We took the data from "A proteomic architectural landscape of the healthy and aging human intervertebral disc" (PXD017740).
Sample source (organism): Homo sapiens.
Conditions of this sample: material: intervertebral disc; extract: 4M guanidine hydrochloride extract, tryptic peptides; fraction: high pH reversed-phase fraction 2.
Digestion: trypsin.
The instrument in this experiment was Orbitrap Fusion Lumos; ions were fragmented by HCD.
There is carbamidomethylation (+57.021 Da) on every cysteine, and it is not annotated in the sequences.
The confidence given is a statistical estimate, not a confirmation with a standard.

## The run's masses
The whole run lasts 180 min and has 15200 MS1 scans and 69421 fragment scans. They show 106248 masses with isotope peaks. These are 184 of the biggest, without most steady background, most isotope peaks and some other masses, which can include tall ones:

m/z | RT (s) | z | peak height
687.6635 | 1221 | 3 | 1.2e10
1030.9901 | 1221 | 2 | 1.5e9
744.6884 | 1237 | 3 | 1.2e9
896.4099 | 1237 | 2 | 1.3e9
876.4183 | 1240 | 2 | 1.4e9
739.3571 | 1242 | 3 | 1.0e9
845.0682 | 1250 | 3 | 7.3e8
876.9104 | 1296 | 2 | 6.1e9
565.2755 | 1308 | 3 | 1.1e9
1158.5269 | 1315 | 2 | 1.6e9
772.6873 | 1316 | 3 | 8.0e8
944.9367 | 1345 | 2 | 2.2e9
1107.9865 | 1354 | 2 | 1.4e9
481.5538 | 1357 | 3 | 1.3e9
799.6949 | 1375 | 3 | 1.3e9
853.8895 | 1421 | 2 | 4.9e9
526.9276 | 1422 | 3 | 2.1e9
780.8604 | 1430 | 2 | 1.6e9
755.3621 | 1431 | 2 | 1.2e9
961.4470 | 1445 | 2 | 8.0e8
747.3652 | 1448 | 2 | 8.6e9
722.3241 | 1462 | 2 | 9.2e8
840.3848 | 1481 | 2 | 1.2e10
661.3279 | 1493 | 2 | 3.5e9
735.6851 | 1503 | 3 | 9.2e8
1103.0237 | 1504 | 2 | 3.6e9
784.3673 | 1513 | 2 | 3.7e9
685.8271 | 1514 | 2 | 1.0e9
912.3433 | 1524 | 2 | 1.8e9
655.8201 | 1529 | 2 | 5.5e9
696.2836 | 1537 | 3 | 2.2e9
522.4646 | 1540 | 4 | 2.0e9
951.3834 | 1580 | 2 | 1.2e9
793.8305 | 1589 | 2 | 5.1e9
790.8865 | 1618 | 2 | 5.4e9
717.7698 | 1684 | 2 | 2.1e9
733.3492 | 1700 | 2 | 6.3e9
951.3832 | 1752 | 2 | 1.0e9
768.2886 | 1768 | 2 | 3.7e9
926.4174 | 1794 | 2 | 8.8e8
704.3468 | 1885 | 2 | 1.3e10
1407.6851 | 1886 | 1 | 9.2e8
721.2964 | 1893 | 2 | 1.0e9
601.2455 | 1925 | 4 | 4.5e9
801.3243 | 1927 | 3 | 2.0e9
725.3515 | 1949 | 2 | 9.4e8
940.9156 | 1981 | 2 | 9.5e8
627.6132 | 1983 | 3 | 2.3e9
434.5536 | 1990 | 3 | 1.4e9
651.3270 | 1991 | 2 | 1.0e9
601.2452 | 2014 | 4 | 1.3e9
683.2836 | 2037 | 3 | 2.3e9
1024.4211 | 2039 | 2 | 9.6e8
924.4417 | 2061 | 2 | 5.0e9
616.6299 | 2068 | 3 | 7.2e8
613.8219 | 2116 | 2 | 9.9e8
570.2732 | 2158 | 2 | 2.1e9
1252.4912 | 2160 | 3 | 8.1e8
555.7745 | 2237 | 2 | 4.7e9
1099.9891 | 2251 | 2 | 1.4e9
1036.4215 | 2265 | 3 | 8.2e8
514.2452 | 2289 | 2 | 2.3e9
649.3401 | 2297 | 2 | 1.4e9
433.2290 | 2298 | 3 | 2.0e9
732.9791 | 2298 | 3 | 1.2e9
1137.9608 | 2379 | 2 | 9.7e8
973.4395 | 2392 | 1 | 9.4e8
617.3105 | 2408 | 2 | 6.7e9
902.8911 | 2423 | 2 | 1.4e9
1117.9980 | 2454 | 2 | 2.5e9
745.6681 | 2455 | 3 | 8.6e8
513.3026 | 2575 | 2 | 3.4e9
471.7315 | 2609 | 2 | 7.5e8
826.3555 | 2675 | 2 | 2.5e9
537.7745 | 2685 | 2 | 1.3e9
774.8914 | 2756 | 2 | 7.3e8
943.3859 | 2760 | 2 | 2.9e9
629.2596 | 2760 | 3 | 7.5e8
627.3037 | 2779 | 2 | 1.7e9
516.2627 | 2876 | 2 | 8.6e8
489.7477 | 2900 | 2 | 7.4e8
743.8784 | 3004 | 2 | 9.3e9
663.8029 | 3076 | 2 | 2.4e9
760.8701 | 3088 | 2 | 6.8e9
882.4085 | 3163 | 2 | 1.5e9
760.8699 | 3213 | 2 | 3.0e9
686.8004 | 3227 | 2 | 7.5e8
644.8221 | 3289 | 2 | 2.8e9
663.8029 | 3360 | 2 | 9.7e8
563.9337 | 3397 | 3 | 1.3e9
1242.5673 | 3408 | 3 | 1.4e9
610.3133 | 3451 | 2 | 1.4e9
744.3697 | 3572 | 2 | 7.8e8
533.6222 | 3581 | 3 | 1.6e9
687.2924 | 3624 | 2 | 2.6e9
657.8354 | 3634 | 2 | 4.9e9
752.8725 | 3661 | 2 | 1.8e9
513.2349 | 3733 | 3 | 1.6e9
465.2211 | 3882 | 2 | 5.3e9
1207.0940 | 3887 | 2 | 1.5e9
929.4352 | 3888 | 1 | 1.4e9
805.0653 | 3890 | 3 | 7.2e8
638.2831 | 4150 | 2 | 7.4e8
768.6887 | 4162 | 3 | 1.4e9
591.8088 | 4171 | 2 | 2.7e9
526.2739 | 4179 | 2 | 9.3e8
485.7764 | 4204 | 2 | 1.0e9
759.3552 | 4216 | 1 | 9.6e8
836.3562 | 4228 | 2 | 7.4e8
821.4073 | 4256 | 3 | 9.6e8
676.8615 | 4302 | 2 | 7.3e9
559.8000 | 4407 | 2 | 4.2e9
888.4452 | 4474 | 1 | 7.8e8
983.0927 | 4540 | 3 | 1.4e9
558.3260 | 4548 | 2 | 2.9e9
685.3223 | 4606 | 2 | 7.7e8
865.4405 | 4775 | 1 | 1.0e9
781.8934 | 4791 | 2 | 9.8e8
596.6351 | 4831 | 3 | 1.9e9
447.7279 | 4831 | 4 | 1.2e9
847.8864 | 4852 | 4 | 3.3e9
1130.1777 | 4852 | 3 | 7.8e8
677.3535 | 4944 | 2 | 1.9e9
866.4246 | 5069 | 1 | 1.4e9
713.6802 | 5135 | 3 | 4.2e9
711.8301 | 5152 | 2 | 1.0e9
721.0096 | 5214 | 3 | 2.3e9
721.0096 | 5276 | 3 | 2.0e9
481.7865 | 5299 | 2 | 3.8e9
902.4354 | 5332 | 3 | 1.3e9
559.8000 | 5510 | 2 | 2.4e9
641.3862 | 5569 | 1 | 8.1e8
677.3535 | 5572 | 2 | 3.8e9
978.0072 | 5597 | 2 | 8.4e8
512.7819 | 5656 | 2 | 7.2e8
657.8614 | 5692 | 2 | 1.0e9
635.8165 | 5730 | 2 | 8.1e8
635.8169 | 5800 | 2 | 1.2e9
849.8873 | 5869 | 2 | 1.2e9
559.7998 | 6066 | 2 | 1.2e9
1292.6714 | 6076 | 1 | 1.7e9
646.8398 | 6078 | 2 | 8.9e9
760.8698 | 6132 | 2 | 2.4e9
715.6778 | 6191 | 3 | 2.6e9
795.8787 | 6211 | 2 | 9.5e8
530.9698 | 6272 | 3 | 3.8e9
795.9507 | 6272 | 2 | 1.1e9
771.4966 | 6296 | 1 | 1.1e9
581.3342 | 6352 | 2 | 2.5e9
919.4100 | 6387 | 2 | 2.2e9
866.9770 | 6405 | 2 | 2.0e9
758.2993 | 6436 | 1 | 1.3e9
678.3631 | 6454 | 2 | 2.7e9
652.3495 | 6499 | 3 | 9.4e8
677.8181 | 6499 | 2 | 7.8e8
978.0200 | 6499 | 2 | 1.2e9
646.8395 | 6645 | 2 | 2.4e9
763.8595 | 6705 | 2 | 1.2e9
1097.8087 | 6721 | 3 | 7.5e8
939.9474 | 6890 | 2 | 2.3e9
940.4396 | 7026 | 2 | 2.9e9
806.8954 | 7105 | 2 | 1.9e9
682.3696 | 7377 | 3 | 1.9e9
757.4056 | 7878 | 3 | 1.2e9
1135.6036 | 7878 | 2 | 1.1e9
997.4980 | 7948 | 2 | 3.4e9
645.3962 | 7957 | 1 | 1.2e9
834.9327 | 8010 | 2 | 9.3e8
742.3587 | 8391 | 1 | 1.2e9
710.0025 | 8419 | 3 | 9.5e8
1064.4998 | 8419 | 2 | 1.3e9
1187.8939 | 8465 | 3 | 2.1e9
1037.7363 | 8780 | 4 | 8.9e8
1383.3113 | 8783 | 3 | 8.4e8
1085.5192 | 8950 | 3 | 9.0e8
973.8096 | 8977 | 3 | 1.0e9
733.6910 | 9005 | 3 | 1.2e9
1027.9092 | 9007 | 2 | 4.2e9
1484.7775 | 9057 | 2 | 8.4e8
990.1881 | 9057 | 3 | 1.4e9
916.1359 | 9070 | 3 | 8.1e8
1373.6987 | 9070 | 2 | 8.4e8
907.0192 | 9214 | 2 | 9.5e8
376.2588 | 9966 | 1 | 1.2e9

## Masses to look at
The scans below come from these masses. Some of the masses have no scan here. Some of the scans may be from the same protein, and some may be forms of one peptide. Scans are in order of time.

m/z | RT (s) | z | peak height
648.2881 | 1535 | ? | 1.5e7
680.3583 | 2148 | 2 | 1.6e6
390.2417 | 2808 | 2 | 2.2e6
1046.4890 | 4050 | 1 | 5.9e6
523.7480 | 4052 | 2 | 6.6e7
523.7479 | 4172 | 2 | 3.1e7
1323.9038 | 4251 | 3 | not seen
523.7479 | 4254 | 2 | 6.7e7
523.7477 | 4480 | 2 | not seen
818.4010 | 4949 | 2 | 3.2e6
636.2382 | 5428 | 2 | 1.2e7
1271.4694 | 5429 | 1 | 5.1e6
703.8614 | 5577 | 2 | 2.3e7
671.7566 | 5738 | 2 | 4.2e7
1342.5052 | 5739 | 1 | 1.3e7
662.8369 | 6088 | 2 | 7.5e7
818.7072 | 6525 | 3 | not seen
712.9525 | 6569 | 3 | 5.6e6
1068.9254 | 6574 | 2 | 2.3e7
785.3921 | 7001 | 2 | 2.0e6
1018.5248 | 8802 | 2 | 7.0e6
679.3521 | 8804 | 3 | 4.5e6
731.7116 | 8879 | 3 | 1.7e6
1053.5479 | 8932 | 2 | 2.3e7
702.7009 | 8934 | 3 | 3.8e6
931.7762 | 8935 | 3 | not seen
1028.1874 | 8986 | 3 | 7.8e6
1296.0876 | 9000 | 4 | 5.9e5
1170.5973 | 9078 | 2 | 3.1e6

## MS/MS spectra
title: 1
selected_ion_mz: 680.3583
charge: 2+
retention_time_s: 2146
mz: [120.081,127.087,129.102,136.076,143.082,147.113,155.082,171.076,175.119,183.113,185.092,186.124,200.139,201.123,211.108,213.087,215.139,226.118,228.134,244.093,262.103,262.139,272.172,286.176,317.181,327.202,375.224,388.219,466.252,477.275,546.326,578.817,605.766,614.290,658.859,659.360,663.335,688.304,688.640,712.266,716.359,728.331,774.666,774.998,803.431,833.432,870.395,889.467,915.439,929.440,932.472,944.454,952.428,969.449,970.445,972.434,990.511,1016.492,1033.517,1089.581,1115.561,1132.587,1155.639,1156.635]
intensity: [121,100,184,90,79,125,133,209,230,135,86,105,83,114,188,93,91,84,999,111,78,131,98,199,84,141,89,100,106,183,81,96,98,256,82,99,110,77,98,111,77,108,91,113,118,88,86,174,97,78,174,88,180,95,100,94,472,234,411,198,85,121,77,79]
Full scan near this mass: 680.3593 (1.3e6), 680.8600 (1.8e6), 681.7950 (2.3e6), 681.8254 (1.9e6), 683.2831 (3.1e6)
Ions assigned: y1-H2O at 129.102, y1 at 147.113, a2 at 200.139, b2-NH3 at 211.108, b2 at 228.134, y2 at 262.139, b3 at 327.202, y3 at 375.224, y4 at 546.326, y6 at 803.431, y7-NH3 at 915.439, y7 at 932.472, y8-NH3 at 1016.492, y8 at 1033.517, y9-NH3 at 1115.561, y9 at 1132.587
Sequence: LNVTEQEK[Carbamyl]IDK
ID confidence: high, 90%
Source protein: Alpha-enolase (ENO1, P06733)

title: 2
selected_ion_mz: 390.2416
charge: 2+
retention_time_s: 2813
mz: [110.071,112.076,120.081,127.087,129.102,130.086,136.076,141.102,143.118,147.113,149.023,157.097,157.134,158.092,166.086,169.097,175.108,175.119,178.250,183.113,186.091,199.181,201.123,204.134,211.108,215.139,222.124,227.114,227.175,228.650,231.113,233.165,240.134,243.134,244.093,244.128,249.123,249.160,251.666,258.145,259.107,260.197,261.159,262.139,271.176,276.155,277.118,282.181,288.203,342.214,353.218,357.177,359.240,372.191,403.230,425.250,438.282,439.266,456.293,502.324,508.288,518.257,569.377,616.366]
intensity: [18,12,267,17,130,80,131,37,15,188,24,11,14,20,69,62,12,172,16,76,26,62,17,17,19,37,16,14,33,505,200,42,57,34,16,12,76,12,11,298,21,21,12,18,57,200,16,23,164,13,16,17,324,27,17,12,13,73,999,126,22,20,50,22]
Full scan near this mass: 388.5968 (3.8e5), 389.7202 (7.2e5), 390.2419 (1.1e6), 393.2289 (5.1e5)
Ions assigned: -
Sequence: none found

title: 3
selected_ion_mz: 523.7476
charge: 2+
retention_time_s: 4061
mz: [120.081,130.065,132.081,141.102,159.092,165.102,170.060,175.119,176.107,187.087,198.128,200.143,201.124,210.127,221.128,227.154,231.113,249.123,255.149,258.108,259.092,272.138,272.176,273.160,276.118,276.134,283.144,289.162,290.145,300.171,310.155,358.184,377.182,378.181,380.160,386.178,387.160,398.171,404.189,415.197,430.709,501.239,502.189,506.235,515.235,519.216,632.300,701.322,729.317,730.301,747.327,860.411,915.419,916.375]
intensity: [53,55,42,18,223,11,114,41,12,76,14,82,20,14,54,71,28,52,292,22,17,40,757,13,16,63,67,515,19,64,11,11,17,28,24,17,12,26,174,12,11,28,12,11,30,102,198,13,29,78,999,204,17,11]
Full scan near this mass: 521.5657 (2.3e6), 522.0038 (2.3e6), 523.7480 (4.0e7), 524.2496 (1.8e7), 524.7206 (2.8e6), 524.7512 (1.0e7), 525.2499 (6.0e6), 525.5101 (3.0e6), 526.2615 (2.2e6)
Ions assigned: Imm-W at 159.092, y1 at 175.119, y2-NH3 at 272.138, a2 at 272.176, y2 at 289.162, b2 at 300.171, y3-H2O at 386.178, y3-NH3 at 387.160, b3-NH3 at 398.171, y3 at 404.189, b3 at 415.197, y7(2+) at 430.709, y4-NH3 at 502.189, parent-NH3(2+) at 515.235, y4 at 519.216, y5 at 632.300, y6-H2O at 729.317, y6-NH3 at 730.301, y6 at 747.327, y7 at 860.411
Sequence: WIN[Deamidated]LDN[Deamidated]NR
ID confidence: high, 95%
Alternative assignments: WIN[Deamidated]LDNN[Deamidated]R - very low, 5%
The doubt is over which residue is modified.
Source protein: Prolargin (PRELP, P51888)

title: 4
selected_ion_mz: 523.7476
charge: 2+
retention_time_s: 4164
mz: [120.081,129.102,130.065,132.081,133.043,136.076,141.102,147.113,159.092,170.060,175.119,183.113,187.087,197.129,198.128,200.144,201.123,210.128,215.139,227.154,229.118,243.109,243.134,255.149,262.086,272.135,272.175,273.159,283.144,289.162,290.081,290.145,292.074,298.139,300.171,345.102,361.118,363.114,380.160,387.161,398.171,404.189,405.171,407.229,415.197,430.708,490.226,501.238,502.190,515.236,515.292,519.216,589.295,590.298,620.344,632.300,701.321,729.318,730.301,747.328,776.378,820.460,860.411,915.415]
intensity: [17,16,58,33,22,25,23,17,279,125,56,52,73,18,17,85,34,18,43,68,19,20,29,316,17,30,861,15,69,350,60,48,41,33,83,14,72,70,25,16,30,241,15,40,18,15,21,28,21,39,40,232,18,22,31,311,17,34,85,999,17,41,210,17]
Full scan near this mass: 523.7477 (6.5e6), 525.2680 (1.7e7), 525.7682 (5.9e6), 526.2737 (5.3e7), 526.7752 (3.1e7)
Same precursor as scan 3, but 2 min later. Shared peaks include scan 3's y1, y2, y3, y4, y5, y6, y7 and y7(2+).
Ions assigned: Imm-W at 159.092, y1 at 175.119, int(IN[Deamidated]-CO) at 201.123, int(IN[Deamidated]) at 229.118, y2-NH3 at 272.135, a2 at 272.175, y2 at 289.162, b2 at 300.171, int(DN[Deamidated]N) at 345.102, y3-NH3 at 387.161, b3-NH3 at 398.171, y3 at 404.189, b3 at 415.197, y7(2+) at 430.708, y4-NH3 at 502.190, parent-NH3(2+) at 515.236, y4 at 519.216, y5 at 632.300, y6-H2O at 729.318, y6-NH3 at 730.301, y6 at 747.328, y7 at 860.411
Sequence: WIN[Deamidated]LDN[Deamidated]NR
ID confidence: high, 90%
Alternative assignments: WIN[Deamidated]LDNN[Deamidated]R - very low, 10%
The doubt is over which residue is modified.
Source protein: Prolargin (PRELP, P51888)

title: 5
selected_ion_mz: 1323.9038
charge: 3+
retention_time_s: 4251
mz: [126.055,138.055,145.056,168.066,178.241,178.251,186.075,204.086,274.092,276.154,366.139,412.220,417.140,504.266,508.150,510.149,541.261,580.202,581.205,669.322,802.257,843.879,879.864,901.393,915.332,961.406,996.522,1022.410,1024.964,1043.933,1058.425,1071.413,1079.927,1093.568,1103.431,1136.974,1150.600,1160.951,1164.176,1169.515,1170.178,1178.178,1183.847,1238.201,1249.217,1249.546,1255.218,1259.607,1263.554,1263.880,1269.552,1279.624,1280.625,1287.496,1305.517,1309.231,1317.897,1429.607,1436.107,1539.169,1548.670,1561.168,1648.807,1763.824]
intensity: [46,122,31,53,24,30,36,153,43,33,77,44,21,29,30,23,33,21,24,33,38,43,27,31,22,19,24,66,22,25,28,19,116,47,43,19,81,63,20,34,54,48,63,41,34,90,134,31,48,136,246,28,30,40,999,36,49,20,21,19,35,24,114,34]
Ions assigned: -
Sequence: not identified

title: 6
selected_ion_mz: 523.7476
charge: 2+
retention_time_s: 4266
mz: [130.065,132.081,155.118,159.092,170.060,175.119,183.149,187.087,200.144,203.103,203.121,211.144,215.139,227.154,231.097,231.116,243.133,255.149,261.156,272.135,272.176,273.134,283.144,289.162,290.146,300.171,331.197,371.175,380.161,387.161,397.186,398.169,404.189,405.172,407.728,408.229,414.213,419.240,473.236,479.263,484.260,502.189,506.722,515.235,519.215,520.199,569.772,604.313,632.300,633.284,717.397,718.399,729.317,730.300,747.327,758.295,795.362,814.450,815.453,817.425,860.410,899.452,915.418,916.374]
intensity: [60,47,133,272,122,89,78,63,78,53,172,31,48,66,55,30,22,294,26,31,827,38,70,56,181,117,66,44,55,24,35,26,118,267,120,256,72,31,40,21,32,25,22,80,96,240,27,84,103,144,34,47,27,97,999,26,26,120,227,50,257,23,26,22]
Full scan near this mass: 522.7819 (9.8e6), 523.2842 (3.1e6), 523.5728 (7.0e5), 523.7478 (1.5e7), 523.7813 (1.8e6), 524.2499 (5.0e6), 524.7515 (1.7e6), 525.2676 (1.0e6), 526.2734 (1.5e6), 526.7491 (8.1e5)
Same precursor as scan 3, but 3 min later. A modification may sit on another residue here, which would move the fragments between the two sites. Recurring here: scan 3's b2, y1, y6 and y7.
Ions assigned: Imm-W at 159.092, y1 at 175.119, y2-H2O at 272.135, a2 at 272.176, y2 at 290.146, b2 at 300.171, y3-H2O at 387.161, b3-NH3 at 397.186, y3 at 405.172, b3 at 414.213, y4-H2O at 502.189, parent-NH3(2+) at 515.235, y4 at 520.199, y5 at 633.284, y6-H2O at 729.317, y6-NH3 at 730.300, y6 at 747.327, y7 at 860.410
Sequence: WINLDN[Deamidated]N[Deamidated]R
ID confidence: moderate, 75%
Alternative assignments: WIN[Deamidated]LDN[Deamidated]NR - very low, 20%
The doubt is over which residue is modified.
Source protein: Prolargin (PRELP, P51888)

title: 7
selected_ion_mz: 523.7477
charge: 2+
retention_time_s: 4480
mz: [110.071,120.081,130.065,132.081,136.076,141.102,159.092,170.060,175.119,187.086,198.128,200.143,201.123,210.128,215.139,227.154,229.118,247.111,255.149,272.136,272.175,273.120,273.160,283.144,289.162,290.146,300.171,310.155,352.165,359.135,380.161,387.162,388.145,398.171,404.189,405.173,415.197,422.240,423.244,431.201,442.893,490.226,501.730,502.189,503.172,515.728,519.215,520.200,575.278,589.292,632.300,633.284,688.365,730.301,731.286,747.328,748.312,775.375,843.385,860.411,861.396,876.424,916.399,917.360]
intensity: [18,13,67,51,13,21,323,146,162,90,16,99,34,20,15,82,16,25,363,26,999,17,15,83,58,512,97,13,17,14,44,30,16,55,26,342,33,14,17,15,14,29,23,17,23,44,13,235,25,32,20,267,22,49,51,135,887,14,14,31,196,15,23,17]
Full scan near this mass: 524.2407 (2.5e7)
Same precursor as scan 3, but 7 min later. A modification may sit on another residue here, which would move the fragments between the two sites. Recurring here: that scan's b2, y1, y6 and y7.
Ions assigned: Imm-W at 159.092, y1 at 175.119, int(LD-CO) at 201.123, int(LD) at 229.118, y2-H2O at 272.136, a2 at 272.175, y2-NH3 at 273.120, y2 at 290.146, b2 at 300.171, y3-H2O at 387.162, y3-NH3 at 388.145, y3 at 405.173, y4-H2O at 502.189, y4-NH3 at 503.172, y4 at 520.200, y5 at 633.284, y6-NH3 at 730.301, y6 at 747.328, y7-NH3 at 843.385, y7 at 860.411
Sequence: WINLDN[Deamidated]N[Deamidated]R
ID confidence: very high, 99%
Source protein: Prolargin (PRELP, P51888)

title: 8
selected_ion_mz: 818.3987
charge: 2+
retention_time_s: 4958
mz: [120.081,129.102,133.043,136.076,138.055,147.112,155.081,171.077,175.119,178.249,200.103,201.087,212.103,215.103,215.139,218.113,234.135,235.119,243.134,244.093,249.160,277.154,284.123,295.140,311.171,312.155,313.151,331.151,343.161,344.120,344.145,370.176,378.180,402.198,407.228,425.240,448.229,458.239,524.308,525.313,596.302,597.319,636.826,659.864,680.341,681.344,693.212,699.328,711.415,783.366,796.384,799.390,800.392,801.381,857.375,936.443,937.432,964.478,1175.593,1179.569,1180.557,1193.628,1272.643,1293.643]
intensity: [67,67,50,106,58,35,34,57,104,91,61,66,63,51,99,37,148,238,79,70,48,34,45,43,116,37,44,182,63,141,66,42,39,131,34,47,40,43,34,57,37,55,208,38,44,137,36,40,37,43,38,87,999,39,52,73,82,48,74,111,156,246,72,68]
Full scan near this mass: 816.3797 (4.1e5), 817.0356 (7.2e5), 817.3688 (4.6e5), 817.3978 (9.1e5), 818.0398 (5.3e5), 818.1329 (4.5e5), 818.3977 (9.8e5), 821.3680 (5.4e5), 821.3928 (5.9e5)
Ions assigned: y1-H2O at 129.102, Imm-C(cam) at 133.043, y1 at 147.112, b2 at 215.103, b3 at 343.161, y3 at 378.180, y8 at 937.432, y11 at 1180.557, y12 at 1293.643
Sequence: VN[Deamidated]QIGSVTESLQ[Deamidated]ACK
ID confidence: low, 60%
Alternative assignments: something else - low, 40%
Source protein: Alpha-enolase (ENO1, P06733) (or a close relative), if the peptide is right

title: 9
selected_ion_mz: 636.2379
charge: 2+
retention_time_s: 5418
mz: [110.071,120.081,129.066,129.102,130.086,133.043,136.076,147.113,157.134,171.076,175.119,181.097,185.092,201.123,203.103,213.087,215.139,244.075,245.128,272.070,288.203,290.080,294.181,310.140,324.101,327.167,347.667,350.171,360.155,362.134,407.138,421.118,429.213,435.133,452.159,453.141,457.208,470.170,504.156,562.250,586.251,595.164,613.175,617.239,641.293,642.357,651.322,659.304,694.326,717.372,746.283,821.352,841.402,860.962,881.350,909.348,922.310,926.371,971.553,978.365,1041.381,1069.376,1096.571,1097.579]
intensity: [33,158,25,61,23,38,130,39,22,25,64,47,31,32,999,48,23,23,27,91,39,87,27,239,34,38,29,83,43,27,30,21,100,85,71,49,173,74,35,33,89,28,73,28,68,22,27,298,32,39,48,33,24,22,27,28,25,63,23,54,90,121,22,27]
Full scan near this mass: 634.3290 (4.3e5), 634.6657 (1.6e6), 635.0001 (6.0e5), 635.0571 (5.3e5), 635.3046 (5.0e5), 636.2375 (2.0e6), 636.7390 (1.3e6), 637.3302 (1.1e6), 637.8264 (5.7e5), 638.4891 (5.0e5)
Ions assigned: Imm-F at 120.081, Imm-C(cam) at 133.043, Imm-Y at 136.076, y2-H2O at 185.092, y2 at 203.103, int(PD) at 213.087, int(FP) at 245.128, b2-H2O at 272.070, b2 at 290.080, int(PPD) at 310.140, int(CY) at 324.101, y3 at 350.171, int(PDF) at 360.155, b3-H2O at 435.133, b3 at 453.141, int(PPDF) at 457.208, int(CPPD) at 470.170, y5 at 562.250, b4-H2O at 595.164, b4 at 613.175, y6-H2O at 641.293, y6 at 659.304, b7 at 922.310, a8 at 1041.381, b8 at 1069.376
Sequence: ECYCPPDFPS
ID confidence: very high, 99%
Source protein: Prolargin (PRELP, P51888)

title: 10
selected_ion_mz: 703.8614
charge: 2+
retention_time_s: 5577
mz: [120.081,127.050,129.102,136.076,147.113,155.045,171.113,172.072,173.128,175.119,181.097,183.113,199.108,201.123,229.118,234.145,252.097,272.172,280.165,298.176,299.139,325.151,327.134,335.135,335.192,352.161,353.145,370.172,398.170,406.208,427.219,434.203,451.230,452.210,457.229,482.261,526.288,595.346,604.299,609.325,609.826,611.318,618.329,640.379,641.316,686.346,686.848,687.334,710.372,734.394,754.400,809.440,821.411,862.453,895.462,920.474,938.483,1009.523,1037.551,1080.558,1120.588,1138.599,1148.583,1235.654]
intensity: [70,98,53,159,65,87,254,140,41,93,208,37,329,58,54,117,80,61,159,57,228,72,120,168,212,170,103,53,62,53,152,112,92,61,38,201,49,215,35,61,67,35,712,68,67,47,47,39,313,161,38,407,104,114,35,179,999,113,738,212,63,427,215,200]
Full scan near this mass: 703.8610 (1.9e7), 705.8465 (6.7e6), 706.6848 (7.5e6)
Ions assigned: Imm-F at 120.081, y1-H2O at 129.102, y1 at 147.113, b2-NH3 at 155.045, int(PT-CO) at 171.113, b2 at 172.072, int(TV-CO) at 173.128, int(PT-H2O) at 181.097, int(TV-H2O) at 183.113, int(PT) at 199.108, int(TV) at 201.123, int(VE) at 229.118, y2 at 234.145, b3-NH3 at 252.097, int(PTV-H2O) at 280.165, int(PTV) at 298.176, y3 at 335.192, b4-H2O at 352.161, b4-NH3 at 353.145, b4 at 370.172, int(PTVE) at 427.219, b5-H2O at 451.230, b5-NH3 at 452.210, int(EVDL) at 457.229, y4 at 482.261, int(PTVEV) at 526.288, y5 at 595.346, y11-H2O(2+) at 609.325, y11-H2O(2+)+i at 609.826, y11(2+) at 618.329, int(PTVEVD) at 641.316, y6 at 710.372, y7 at 809.440, y8-H2O at 920.474, y8 at 938.483, y9 at 1037.551, y10-H2O at 1120.588, y10 at 1138.599, y11 at 1235.654
Sequence: GNPTVEVDLFTSK
ID confidence: very high, 99%
Source protein: Alpha-enolase (ENO1, P06733)

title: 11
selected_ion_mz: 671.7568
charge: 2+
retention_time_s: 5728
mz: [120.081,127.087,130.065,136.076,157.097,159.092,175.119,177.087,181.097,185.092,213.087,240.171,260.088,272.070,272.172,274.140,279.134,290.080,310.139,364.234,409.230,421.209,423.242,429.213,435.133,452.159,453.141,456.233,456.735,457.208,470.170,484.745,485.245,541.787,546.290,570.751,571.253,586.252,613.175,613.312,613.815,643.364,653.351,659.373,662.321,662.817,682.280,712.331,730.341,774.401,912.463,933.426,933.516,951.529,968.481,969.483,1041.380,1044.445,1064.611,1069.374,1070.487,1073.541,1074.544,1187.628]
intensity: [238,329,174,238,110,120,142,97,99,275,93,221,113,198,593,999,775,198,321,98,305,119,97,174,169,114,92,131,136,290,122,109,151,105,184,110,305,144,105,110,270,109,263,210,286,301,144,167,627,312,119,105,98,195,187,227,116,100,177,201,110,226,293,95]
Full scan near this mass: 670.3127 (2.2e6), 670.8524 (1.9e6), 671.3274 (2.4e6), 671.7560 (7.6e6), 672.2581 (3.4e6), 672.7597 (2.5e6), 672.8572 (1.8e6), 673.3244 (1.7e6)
Compared with scan 9, the neutral mass is about 71.04 Da heavier. Recurring here: scan 9's b2, b3, b4 and b8. Shifted by that mass: scan 9's y2 to 274.140 (y3 here), y3 to 421.209 (y4 here), y6 to 730.341 (y7 here).
Ions assigned: Imm-F at 120.081, Imm-Y at 136.076, y2 at 177.087, b2-H2O at 272.070, y3 at 274.140, b2 at 290.080, int(PPD) at 310.139, y4 at 421.209, b3-H2O at 435.133, b3 at 453.141, int(PPDF) at 457.208, int(CPPD) at 470.170, b4 at 613.175, y7-H2O at 712.331, y7 at 730.341, a8 at 1041.380, b8 at 1069.374
Sequence: ECYCPPDFPSA
ID confidence: very high, 99%
Source protein: Prolargin (PRELP, P51888)

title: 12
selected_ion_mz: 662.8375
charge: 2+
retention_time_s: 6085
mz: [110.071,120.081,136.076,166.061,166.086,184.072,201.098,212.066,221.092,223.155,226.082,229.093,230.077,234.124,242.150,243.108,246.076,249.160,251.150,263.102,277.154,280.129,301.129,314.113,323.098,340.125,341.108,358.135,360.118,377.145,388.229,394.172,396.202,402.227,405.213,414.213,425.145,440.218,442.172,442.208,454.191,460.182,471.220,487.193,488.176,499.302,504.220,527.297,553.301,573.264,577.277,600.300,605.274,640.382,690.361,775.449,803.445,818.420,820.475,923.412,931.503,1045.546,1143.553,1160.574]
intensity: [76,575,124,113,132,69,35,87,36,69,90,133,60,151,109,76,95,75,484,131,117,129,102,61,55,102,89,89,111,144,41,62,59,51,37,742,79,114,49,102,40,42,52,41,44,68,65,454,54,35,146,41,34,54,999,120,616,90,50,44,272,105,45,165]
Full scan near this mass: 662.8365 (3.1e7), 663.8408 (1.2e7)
Ions assigned: Imm-H at 110.071, Imm-F at 120.081, Imm-Y at 136.076, y1 at 166.086, int(NN-CO) at 201.098, a2 at 223.155, int(NN) at 229.093, int(LQ) at 242.150, int(QN) at 243.108, int(YL-CO) at 249.160, b2 at 251.150, y2-NH3 at 263.102, int(YL) at 277.154, y2 at 280.129, int(HY) at 301.129, y3-NH3 at 377.145, y3 at 394.172, b3-H2O at 396.202, b6(2+) at 402.227, int(YLQ) at 405.213, b3 at 414.213, int(YLY) at 440.218, a4 at 499.302, y4-H2O at 504.220, b4 at 527.297, int(YLYL) at 553.301, int(HYLY) at 577.277, b5 at 690.361, a6 at 775.449, b6 at 803.445, b7 at 931.503, b8 at 1045.546
Sequence: IHYLYLQNNF
ID confidence: very high, 99%
Source protein: Prolargin (PRELP, P51888)

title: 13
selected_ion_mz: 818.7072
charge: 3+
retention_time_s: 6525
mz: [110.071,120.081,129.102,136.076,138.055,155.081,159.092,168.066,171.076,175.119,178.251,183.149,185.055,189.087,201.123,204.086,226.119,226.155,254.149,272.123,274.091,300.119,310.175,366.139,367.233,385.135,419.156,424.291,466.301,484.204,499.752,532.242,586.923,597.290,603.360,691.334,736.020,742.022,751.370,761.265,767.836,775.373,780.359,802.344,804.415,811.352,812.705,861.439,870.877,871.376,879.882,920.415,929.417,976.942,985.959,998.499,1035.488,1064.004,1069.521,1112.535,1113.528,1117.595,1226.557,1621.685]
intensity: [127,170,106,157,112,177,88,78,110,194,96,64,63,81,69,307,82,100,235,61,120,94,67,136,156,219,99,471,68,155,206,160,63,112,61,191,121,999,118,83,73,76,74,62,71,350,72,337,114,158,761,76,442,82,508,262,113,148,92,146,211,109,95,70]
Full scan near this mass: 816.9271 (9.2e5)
Ions assigned: Imm-H at 110.071, Imm-F at 120.081, int(PG) at 155.081, Imm-W at 159.092, y1 at 175.119, int(PGV) at 254.149, a3 at 300.119, int(PGVL) at 367.233, b4 at 385.135, int(PGVLV) at 466.301, b5 at 484.204, y8(2+) at 499.752, b6 at 597.290, int(PGVLVH) at 603.360, y5 at 691.334, y19(3+) at 742.022, y12(2+) at 767.836, y20(3+) at 780.359, y13-H2O(2+) at 802.344, y6 at 804.415, y13(2+) at 811.352, parent-H2O(3+) at 812.705, y7 at 861.439, y14-H2O(2+) at 870.877, y14-NH3(2+) at 871.376, y14(2+) at 879.882, y15-H2O(2+) at 920.415, y15(2+) at 929.417, y16(2+) at 985.959, y8 at 998.499, y17(2+) at 1035.488, y18(2+) at 1064.004, y19(2+) at 1112.535, y9 at 1113.528, y13 at 1621.685
Sequence: DDPGVLVHSCNFDHGLCGWIR
ID confidence: very high, 99%
Source protein: Nephronectin (NPNT, Q6UXI9)

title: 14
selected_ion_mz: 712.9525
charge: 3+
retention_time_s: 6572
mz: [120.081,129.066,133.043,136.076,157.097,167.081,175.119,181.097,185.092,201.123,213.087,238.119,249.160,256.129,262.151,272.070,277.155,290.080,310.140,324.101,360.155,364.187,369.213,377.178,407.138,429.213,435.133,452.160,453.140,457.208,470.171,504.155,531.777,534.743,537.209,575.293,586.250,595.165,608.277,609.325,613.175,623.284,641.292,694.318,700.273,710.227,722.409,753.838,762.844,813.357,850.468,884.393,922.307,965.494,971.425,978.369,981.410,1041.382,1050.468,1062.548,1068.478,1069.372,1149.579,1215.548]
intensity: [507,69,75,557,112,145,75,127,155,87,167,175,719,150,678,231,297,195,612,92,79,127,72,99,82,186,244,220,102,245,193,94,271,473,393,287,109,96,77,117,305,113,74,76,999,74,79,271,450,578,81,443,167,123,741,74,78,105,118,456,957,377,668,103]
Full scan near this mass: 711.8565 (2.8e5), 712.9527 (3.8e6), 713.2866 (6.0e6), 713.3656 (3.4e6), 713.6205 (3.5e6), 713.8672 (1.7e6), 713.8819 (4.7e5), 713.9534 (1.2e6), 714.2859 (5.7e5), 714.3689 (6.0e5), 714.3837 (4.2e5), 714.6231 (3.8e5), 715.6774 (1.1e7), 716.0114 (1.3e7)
Relative to scan 11, this peptide measures about 794.34 Da heavier. Shared peaks include that scan's b2, b3, b4 and b8. Moved by the same mass: scan 11's y2 to 971.425 (y8 here), y3 to 1068.478 (y9 here), y4 to 1215.548 (y10 here).
Ions assigned: Imm-F at 120.081, Imm-C(cam) at 133.043, Imm-Y at 136.076, int(PS-CO) at 157.097, int(PS-H2O) at 167.081, y1 at 175.119, int(PS) at 185.092, int(PD) at 213.087, int(PSA-H2O) at 238.119, int(LY-CO) at 249.160, int(PSA) at 256.129, y2 at 262.151, b2-H2O at 272.070, int(LY) at 277.155, b2 at 290.080, int(PPD) at 310.140, int(CY) at 324.101, y3-NH3 at 360.155, int(PSAL) at 369.213, y3 at 377.178, b3-H2O at 435.133, b3 at 453.140, int(PPDF) at 457.208, int(CPPD) at 470.171, y9(2+) at 534.743, y4 at 537.209, b4-H2O at 595.165, y10(2+) at 608.277, b4 at 613.175, int(PPDFPS) at 641.292, y5 at 700.273, b5 at 710.227, y13-H2O(2+) at 753.838, y13(2+) at 762.844, y6 at 813.357, y7 at 884.393, b7 at 922.307, y8 at 971.425, a8 at 1041.382, y9-H2O at 1050.468, y9 at 1068.478, b8 at 1069.372, y10 at 1215.548
Sequence: ECYCPPDFPSALYCDSR
ID confidence: very high, 99%
Source protein: Prolargin (PRELP, P51888)

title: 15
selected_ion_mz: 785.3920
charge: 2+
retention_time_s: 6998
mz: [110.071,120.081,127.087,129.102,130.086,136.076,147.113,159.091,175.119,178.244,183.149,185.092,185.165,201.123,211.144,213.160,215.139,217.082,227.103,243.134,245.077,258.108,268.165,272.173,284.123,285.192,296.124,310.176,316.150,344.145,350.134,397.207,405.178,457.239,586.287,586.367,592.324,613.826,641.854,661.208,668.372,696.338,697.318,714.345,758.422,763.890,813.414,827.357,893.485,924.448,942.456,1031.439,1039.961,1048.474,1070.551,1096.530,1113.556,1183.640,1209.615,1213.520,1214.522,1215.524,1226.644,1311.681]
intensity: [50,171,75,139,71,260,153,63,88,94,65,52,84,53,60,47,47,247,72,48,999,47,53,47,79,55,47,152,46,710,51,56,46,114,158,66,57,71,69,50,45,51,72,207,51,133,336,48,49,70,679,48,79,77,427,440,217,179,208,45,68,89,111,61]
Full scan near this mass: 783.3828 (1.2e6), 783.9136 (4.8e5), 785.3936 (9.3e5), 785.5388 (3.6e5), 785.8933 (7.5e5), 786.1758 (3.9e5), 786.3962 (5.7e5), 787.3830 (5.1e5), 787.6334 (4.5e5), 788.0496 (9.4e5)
Ions assigned: Imm-F at 120.081, y1-H2O at 129.102, y1-NH3 at 130.086, Imm-Y at 136.076, y1 at 147.113, int(VI-CO) at 185.165, int(VI) at 213.160, a2 at 217.082, b2 at 245.077, int(QE) at 258.108, int(IK[Carbamyl]) at 285.192, y2 at 310.176, a3 at 316.150, b3 at 344.145, int(QEF) at 405.178, y4 at 586.287, y9(2+) at 613.826, y5-H2O at 696.338, y5-NH3 at 697.318, y5 at 714.345, y6 at 813.414, y7-H2O at 924.448, y7 at 942.456, y9-NH3 at 1209.615, y9 at 1226.644
Sequence: DEVIK[Carbamyl]EVQEFYK
ID confidence: high, 90%
Source protein: CD9 antigen (CD9, P21926)

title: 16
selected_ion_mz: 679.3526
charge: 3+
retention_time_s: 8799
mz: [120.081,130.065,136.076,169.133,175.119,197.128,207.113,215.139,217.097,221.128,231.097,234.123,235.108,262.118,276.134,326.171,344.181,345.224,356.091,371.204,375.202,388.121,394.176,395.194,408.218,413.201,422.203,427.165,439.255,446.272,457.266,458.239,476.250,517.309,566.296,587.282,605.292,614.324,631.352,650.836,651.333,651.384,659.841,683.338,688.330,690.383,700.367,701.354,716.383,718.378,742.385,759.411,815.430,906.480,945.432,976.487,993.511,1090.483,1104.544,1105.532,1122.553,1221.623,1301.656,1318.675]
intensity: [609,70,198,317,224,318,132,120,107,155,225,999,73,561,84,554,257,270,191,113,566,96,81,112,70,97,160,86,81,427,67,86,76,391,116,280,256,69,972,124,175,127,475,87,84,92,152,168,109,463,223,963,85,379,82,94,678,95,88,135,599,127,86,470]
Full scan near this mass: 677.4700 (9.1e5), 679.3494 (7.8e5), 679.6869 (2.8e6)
Ions assigned: Imm-F at 120.081, int(PV-CO) at 169.133, y1 at 175.119, int(PV) at 197.128, int(SF-CO) at 207.113, int(IT) at 215.139, int(SF-H2O) at 217.097, int(TE) at 231.097, a2 at 234.123, int(SF) at 235.108, b2 at 262.118, int(FQ) at 276.134, int(PVE) at 326.171, int(ITE) at 344.181, y3 at 345.224, y7-H2O(2+) at 371.204, b3 at 375.202, int(PVES) at 413.201, int(ELPV) at 439.255, y4 at 446.272, int(ITEL) at 457.266, b4-H2O at 458.239, b4 at 476.250, y5 at 517.309, b5-H2O at 587.282, b5 at 605.292, y6-NH3 at 614.324, y6 at 631.352, y12-H2O(2+) at 650.836, y12-NH3(2+) at 651.333, y12(2+) at 659.841, int(PVESFQ) at 688.330, a6 at 690.383, b6-H2O at 700.367, b6-NH3 at 701.354, y13(2+) at 716.383, b6 at 718.378, y7-NH3 at 742.385, y7 at 759.411, b7 at 815.430, y8 at 906.480, y9-NH3 at 976.487, y9 at 993.511, y10-H2O at 1104.544, y10-NH3 at 1105.532, y10 at 1122.553, y11 at 1221.623, y12-NH3 at 1301.656, y12 at 1318.675
Sequence: NFITELPVESFQNATGLR
ID confidence: very high, 99%
Source protein: Prolargin (PRELP, P51888)

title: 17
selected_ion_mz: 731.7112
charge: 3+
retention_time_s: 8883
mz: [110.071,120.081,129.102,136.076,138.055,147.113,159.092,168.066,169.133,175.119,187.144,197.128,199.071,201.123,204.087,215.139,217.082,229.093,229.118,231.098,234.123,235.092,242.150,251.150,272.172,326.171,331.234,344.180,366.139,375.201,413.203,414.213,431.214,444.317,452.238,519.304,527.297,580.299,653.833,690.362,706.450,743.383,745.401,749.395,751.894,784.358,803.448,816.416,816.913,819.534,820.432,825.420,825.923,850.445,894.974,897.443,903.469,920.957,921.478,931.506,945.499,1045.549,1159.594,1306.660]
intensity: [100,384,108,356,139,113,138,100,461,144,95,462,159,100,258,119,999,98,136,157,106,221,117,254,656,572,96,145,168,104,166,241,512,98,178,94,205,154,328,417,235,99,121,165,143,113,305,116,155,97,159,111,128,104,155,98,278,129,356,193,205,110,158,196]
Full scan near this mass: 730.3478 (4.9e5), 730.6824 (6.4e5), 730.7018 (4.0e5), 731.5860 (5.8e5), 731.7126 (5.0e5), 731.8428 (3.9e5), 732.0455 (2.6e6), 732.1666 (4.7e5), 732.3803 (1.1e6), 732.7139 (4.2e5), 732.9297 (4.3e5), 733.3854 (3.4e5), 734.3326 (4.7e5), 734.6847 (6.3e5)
Against scan 12, this peptide measures about 868.45 Da heavier. The peaks in common include scan 12's b2, b3, b4, b5, b6, b7 and b8.
Ions assigned: Imm-H at 110.071, Imm-F at 120.081, Imm-Y at 136.076, int(PV-CO) at 169.133, int(IT-CO) at 187.144, int(PV) at 197.128, int(VE-CO) at 201.123, int(IT) at 215.139, y2-H2O at 217.082, int(NN) at 229.093, int(VE) at 229.118, int(TE) at 231.098, y2 at 235.092, int(LQ) at 242.150, b2 at 251.150, int(PVE) at 326.171, int(ITE) at 344.180, int(NFI) at 375.201, y4-H2O at 413.203, b3 at 414.213, y4 at 431.214, b4 at 527.297, b9(2+) at 580.299, b10(2+) at 653.833, b5 at 690.362, b12-H2O(2+) at 751.894, b6 at 803.448, b13-H2O(2+) at 816.416, b13-NH3(2+) at 816.913, b13(2+) at 825.420, b13(2+)+i at 825.923, b15-H2O(2+) at 921.478, b7 at 931.506, b8 at 1045.549, b9 at 1159.594, b10 at 1306.660
Sequence: IHYLYLQNNFITELPVES
ID confidence: very high, 99%
Source protein: Prolargin (PRELP, P51888)

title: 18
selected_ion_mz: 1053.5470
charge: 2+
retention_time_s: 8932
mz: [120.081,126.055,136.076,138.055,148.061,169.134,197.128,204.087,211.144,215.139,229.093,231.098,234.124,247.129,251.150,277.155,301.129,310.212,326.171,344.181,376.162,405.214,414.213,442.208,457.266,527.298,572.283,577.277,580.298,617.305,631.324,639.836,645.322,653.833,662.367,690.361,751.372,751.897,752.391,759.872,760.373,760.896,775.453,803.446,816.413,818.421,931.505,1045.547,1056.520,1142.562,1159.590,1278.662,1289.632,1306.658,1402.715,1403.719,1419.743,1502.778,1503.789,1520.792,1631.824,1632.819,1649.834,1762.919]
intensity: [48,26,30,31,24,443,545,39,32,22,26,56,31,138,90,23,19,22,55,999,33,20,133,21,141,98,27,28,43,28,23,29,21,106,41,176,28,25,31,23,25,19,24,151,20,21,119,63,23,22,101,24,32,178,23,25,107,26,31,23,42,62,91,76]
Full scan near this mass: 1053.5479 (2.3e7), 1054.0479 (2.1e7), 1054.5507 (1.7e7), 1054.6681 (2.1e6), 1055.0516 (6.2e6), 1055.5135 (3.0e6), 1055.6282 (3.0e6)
Compared with scan 17, the neutral mass is about 87.03 Da lighter. The peaks in common include scan 17's b5, b6, b7, b8, b9, b9(2+), b10 and b10(2+). Shifted by that mass: scan 17's y2 to 148.061 (y1 here), y4 to 344.181 (y3 here).
Ions assigned: Imm-F at 120.081, Imm-Y at 136.076, y1 at 148.061, int(PV-CO) at 169.134, int(PV) at 197.128, int(LP) at 211.144, int(IT) at 215.139, int(NN) at 229.093, int(TE) at 231.098, y2 at 247.129, b2 at 251.150, int(YL) at 277.155, int(HY) at 301.129, int(LPV) at 310.212, y3-H2O at 326.171, y3 at 344.181, int(NNF) at 376.162, int(YLQ) at 405.214, b3 at 414.213, y4 at 457.266, b4 at 527.298, int(HYLY) at 577.277, b9(2+) at 580.298, b10-NH3(2+) at 645.322, b10(2+) at 653.833, a5 at 662.367, b5 at 690.361, b12-H2O(2+) at 751.897, b12-NH3(2+) at 752.391, b12(2+) at 760.896, a6 at 775.453, b6 at 803.446, b13-H2O(2+) at 816.413, b7 at 931.505, b8 at 1045.547, b9-NH3 at 1142.562, b9 at 1159.590, a10 at 1278.662, b10-NH3 at 1289.632, b10 at 1306.658, b11-NH3 at 1402.715, b11-NH3+i at 1403.719, b11 at 1419.743, b12-H2O at 1502.778, b12-H2O+i at 1503.789, b12 at 1520.792, b13-H2O at 1631.824, b13-NH3 at 1632.819, b13 at 1649.834, b14 at 1762.919
Sequence: IHYLYLQNNFITELPVE
ID confidence: very high, 99%
Source protein: Prolargin (PRELP, P51888)

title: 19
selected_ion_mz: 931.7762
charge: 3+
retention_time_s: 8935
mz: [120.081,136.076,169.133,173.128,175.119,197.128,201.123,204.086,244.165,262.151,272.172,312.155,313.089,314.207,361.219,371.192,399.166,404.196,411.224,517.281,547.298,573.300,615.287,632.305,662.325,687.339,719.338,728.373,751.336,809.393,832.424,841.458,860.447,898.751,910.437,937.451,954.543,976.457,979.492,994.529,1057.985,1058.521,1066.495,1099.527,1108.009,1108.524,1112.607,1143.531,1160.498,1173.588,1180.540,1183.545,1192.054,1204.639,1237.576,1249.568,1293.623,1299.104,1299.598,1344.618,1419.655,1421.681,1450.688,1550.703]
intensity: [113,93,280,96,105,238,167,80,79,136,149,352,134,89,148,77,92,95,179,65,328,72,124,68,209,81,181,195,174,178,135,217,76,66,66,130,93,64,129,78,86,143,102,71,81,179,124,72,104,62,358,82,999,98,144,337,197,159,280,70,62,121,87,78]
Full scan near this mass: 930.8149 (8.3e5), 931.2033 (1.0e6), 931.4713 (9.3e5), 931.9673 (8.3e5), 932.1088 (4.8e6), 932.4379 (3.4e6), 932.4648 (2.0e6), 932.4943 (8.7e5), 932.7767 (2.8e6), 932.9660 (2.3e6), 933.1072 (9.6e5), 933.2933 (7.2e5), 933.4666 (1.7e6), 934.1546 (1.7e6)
Ions assigned: Imm-F at 120.081, Imm-Y at 136.076, y2 at 244.165, y3 at 404.196, y4 at 517.281, y5 at 632.305, y6 at 719.338, y7 at 832.424, y8 at 979.492, b10 at 1160.498, b12 at 1344.618
Sequence: AIHYALNCCGLAGGVEQFISDICPK
ID confidence: high, 90%
Source protein: CD9 antigen (CD9, P21926)

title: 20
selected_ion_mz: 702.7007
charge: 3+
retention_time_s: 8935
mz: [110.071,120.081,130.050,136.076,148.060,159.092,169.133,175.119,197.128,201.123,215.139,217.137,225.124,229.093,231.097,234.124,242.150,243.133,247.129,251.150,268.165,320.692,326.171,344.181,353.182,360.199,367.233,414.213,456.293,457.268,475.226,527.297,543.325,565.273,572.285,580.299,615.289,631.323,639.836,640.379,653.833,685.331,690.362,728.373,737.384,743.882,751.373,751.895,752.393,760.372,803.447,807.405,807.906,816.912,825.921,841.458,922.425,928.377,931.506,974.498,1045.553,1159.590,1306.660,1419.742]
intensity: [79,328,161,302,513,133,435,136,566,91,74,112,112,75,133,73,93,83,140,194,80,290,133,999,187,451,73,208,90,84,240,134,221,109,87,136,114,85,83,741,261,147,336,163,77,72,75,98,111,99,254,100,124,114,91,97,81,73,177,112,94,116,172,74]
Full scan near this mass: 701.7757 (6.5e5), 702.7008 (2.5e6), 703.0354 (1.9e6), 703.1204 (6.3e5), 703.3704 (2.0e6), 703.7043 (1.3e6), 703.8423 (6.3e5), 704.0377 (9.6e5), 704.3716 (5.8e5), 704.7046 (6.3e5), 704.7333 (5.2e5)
The same neutral mass as scan 18, at another charge and at about the same time. Recurring here: that scan's b9(2+), b10, b10(2+), b11, y1, y2, y3 and y4.
Ions assigned: Imm-H at 110.071, Imm-F at 120.081, y1-H2O at 130.050, Imm-Y at 136.076, y1 at 148.060, int(PV-CO) at 169.133, int(PV) at 197.128, int(IT) at 215.139, int(EL-H2O) at 225.124, int(NN) at 229.093, int(TE) at 231.097, int(LQ) at 242.150, int(EL) at 243.133, y2 at 247.129, b2 at 251.150, y3-H2O at 326.171, y3 at 344.181, b3 at 414.213, y4 at 457.268, b4 at 527.297, b9(2+) at 580.299, b10(2+) at 653.833, b5 at 690.362, b12-H2O(2+) at 751.895, b12-NH3(2+) at 752.393, b6 at 803.447, b13-NH3(2+) at 816.912, b7 at 931.506, b8 at 1045.553, b9 at 1159.590, b10 at 1306.660, b11 at 1419.742
Sequence: IHYLYLQNNFITELPVE
ID confidence: very high, 99%
Source protein: Prolargin (PRELP, P51888)

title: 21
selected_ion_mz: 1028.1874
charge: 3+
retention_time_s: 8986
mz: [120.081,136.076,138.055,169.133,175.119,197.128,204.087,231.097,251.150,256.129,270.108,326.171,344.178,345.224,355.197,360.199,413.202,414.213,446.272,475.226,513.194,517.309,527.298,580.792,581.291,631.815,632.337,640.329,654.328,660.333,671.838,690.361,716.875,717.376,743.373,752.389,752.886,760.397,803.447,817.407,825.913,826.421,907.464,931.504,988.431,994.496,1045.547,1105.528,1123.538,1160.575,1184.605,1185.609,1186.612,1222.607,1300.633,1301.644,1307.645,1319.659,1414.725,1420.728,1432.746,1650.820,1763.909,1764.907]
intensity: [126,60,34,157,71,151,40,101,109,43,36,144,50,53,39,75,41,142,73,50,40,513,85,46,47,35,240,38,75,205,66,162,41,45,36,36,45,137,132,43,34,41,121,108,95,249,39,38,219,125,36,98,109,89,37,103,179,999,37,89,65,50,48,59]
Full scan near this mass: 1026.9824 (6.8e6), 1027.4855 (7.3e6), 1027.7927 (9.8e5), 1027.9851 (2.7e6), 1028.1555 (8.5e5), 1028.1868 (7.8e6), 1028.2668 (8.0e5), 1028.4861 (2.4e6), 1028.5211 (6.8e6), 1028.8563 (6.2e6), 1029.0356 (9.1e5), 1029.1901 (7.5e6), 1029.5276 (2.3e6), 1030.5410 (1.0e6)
Compared with scan 17, the neutral mass is about 889.43 Da heavier. Recurring here: scan 17's b2, b3, b4, b5, b6, b7 and b8.
Ions assigned: Imm-F at 120.081, Imm-Y at 136.076, int(PV-CO) at 169.133, y1 at 175.119, int(PV) at 197.128, int(TE) at 231.097, b2 at 251.150, int(PVE) at 326.171, y3 at 345.224, int(PVES) at 413.202, b3 at 414.213, y4 at 446.272, y5 at 517.309, b4 at 527.298, b9(2+) at 580.792, b9(2+)+i at 581.291, y6 at 632.337, b10(2+) at 654.328, y12(2+) at 660.333, b5 at 690.361, y13(2+) at 716.875, y13(2+)+i at 717.376, y7-NH3 at 743.373, b12-H2O(2+) at 752.389, b12-H2O(2+)+i at 752.886, y7 at 760.397, b6 at 803.447, b13(2+) at 825.913, b13(2+)+i at 826.421, y8 at 907.464, b7 at 931.504, y9 at 994.496, b8 at 1045.547, y10-H2O at 1105.528, y10 at 1123.538, b9 at 1160.575, y11 at 1222.607, y12-H2O at 1301.644, b10 at 1307.645, y12 at 1319.659, y13-H2O at 1414.725, b11 at 1420.728, y13 at 1432.746, b13 at 1650.820, b14 at 1763.909, b14+i at 1764.907
Sequence: IHYLYLQNN[Deamidated]FITELPVESFQN[Deamidated]ATGLR
ID confidence: high, 95%
Source protein: Prolargin (PRELP, P51888)

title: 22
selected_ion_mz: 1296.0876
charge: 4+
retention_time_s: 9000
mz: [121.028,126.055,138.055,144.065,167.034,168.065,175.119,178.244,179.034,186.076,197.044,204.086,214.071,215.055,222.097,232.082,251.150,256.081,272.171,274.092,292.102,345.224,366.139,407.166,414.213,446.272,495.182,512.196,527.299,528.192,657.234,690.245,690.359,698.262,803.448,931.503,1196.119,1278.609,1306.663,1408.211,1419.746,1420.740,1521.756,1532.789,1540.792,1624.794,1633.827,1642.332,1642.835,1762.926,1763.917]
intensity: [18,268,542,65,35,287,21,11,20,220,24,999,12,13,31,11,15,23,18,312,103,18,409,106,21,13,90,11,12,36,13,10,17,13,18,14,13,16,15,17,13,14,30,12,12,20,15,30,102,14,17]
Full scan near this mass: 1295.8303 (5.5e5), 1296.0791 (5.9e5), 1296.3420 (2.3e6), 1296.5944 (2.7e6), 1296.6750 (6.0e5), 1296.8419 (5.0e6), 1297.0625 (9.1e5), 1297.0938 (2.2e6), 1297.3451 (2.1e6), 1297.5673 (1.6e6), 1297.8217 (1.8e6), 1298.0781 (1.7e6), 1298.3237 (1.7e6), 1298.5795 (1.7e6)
Ions assigned: HexNAc fragment oxonium at 138.055, HexNAc fragment oxonium at 144.065, HexNAc-2H2O oxonium at 168.065, y1 at 175.119, HexNAc-H2O oxonium at 186.076, HexNAc oxonium at 204.086, b2 at 251.150, NeuAc-H2O oxonium at 274.092, NeuAc oxonium at 292.102, y3 at 345.224, HexHexNAc oxonium at 366.139, b3 at 414.213, y4 at 446.272, HexHexNAcFuc oxonium at 512.196, b4 at 527.299, Hex2HexNAc oxonium at 528.192, HexHexNAcNeuAc oxonium at 657.234, b5 at 690.359, b6 at 803.448, b7 at 931.503, y21(2+) at 1196.119, b10 at 1306.663, b11 at 1419.746, b11+i at 1420.740, Y0(2+) at 1540.792, Y1(2+) at 1642.332, Y1(2+)+i at 1642.835, b14 at 1762.926, b14+i at 1763.917
Sequence: IHYLYLQNNFITELPVESFQN[Glycan:HexNAc5Hex4Fuc1NeuAc1]ATGLR
ID confidence: high, 90%
Source protein: Prolargin (PRELP, P51888)

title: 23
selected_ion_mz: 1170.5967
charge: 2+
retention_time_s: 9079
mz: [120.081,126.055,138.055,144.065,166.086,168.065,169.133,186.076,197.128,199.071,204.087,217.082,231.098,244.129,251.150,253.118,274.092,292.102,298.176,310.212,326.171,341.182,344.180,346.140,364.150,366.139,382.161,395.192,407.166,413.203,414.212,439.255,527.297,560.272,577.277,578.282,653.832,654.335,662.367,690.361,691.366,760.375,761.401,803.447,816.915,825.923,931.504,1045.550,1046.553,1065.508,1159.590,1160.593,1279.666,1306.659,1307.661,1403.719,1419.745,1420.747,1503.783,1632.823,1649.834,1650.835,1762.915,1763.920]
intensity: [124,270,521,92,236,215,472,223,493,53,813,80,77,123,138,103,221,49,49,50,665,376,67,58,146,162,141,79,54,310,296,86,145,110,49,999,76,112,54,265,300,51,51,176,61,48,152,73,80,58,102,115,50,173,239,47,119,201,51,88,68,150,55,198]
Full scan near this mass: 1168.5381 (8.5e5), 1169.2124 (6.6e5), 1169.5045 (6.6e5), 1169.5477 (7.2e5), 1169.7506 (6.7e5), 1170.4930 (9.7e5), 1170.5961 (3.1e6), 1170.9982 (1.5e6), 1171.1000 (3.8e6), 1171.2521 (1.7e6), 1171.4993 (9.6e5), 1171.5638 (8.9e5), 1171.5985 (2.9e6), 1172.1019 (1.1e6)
Relative to scan 17, this peptide measures about 147.07 Da heavier. Recurring here: scan 17's b4, b5, b6, b7, b8, b9, b10 and b10(2+). Shifted by that mass: scan 17's y2 to 382.161 (y3 here), y4 to 578.282 (y5 here).
Ions assigned: Imm-F at 120.081, y1 at 166.086, b2 at 251.150, y2 at 253.118, int(LPV) at 310.212, int(PVE) at 326.171, int(ITE) at 344.180, y3-H2O at 364.150, y3 at 382.161, int(PVES) at 413.203, b3 at 414.212, int(ELPV) at 439.255, b4 at 527.297, y5-H2O at 560.272, int(HYLY) at 577.277, y5 at 578.282, b10(2+) at 653.832, b10(2+)+i at 654.335, a5 at 662.367, b5 at 690.361, y6 at 691.366, b6 at 803.447, b7 at 931.504, b8 at 1045.550, b8+i at 1046.553, b9 at 1159.590, b9+i at 1160.593, b10 at 1306.659, b10+i at 1307.661, b11 at 1419.745, b11+i at 1420.747, b13 at 1649.834, y14 at 1650.835, b14 at 1762.915
Sequence: IHYLYLQNNFITELPVESF
ID confidence: very high, 99%
Source protein: Prolargin (PRELP, P51888)

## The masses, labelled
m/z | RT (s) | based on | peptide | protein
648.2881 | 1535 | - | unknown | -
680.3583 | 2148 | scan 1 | LNVTEQEK[Carbamyl]IDK | ENO1
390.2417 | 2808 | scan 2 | unknown | -
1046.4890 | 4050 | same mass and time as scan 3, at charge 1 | WIN[Deamidated]LDN[Deamidated]NR (site uncertain) | PRELP
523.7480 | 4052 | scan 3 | WIN[Deamidated]LDN[Deamidated]NR (site uncertain) | PRELP
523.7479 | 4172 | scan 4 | WIN[Deamidated]LDN[Deamidated]NR (site uncertain) | PRELP
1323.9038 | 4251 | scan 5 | unknown | -
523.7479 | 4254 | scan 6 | WINLDN[Deamidated]N[Deamidated]R (site uncertain) | PRELP
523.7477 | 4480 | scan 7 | WINLDN[Deamidated]N[Deamidated]R | PRELP
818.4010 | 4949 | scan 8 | VN[Deamidated]QIGSVTESLQ[Deamidated]ACK (uncertain) | ENO1 (or a close relative), if the peptide is right
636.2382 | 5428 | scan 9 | ECYCPPDFPS | PRELP
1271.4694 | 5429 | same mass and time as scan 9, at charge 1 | ECYCPPDFPS | PRELP
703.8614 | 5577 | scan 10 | GNPTVEVDLFTSK | ENO1
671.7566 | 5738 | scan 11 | ECYCPPDFPSA | PRELP
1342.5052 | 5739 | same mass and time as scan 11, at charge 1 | ECYCPPDFPSA | PRELP
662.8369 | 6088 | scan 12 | IHYLYLQNNF | PRELP
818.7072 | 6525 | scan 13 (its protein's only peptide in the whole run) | DDPGVLVHSCNFDHGLCGWIR | NPNT (rests on one peptide)
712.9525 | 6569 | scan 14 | ECYCPPDFPSALYCDSR | PRELP
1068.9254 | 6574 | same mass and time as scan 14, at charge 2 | ECYCPPDFPSALYCDSR | PRELP
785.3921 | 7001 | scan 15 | DEVIK[Carbamyl]EVQEFYK | CD9
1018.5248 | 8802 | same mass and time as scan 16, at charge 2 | NFITELPVESFQNATGLR | PRELP
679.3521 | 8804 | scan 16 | NFITELPVESFQNATGLR | PRELP
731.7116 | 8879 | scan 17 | IHYLYLQNNFITELPVES | PRELP
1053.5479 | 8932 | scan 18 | IHYLYLQNNFITELPVE | PRELP
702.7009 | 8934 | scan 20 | IHYLYLQNNFITELPVE | PRELP
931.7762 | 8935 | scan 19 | AIHYALNCCGLAGGVEQFISDICPK | CD9
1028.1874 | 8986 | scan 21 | IHYLYLQNN[Deamidated]FITELPVESFQN[Deamidated]ATGLR | PRELP
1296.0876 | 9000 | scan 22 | IHYLYLQNNFITELPVESFQN[Glycan:HexNAc5Hex4Fuc1NeuAc1]ATGLR | PRELP
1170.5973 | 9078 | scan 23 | IHYLYLQNNFITELPVESF | PRELP

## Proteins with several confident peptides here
- Scans 1 and 10: 2 peptides of Alpha-enolase (ENO1, P06733). These scans cover residues 16-28 and 82-92 of its 434 residues. Scan 8 may belong here too.
- Scans 3, 4, 6, 7, 9, 11, 12, 14, 16, 17, 18, 20, 21, 22 and 23: 10 peptides of Prolargin (PRELP, P51888). These scans cover residues 76-92 and 104-137 of its 382 residues.
- Scans 15 and 19: 2 peptides of CD9 antigen (CD9, P21926). These scans cover residues 115-126 and 145-169 of its 228 residues.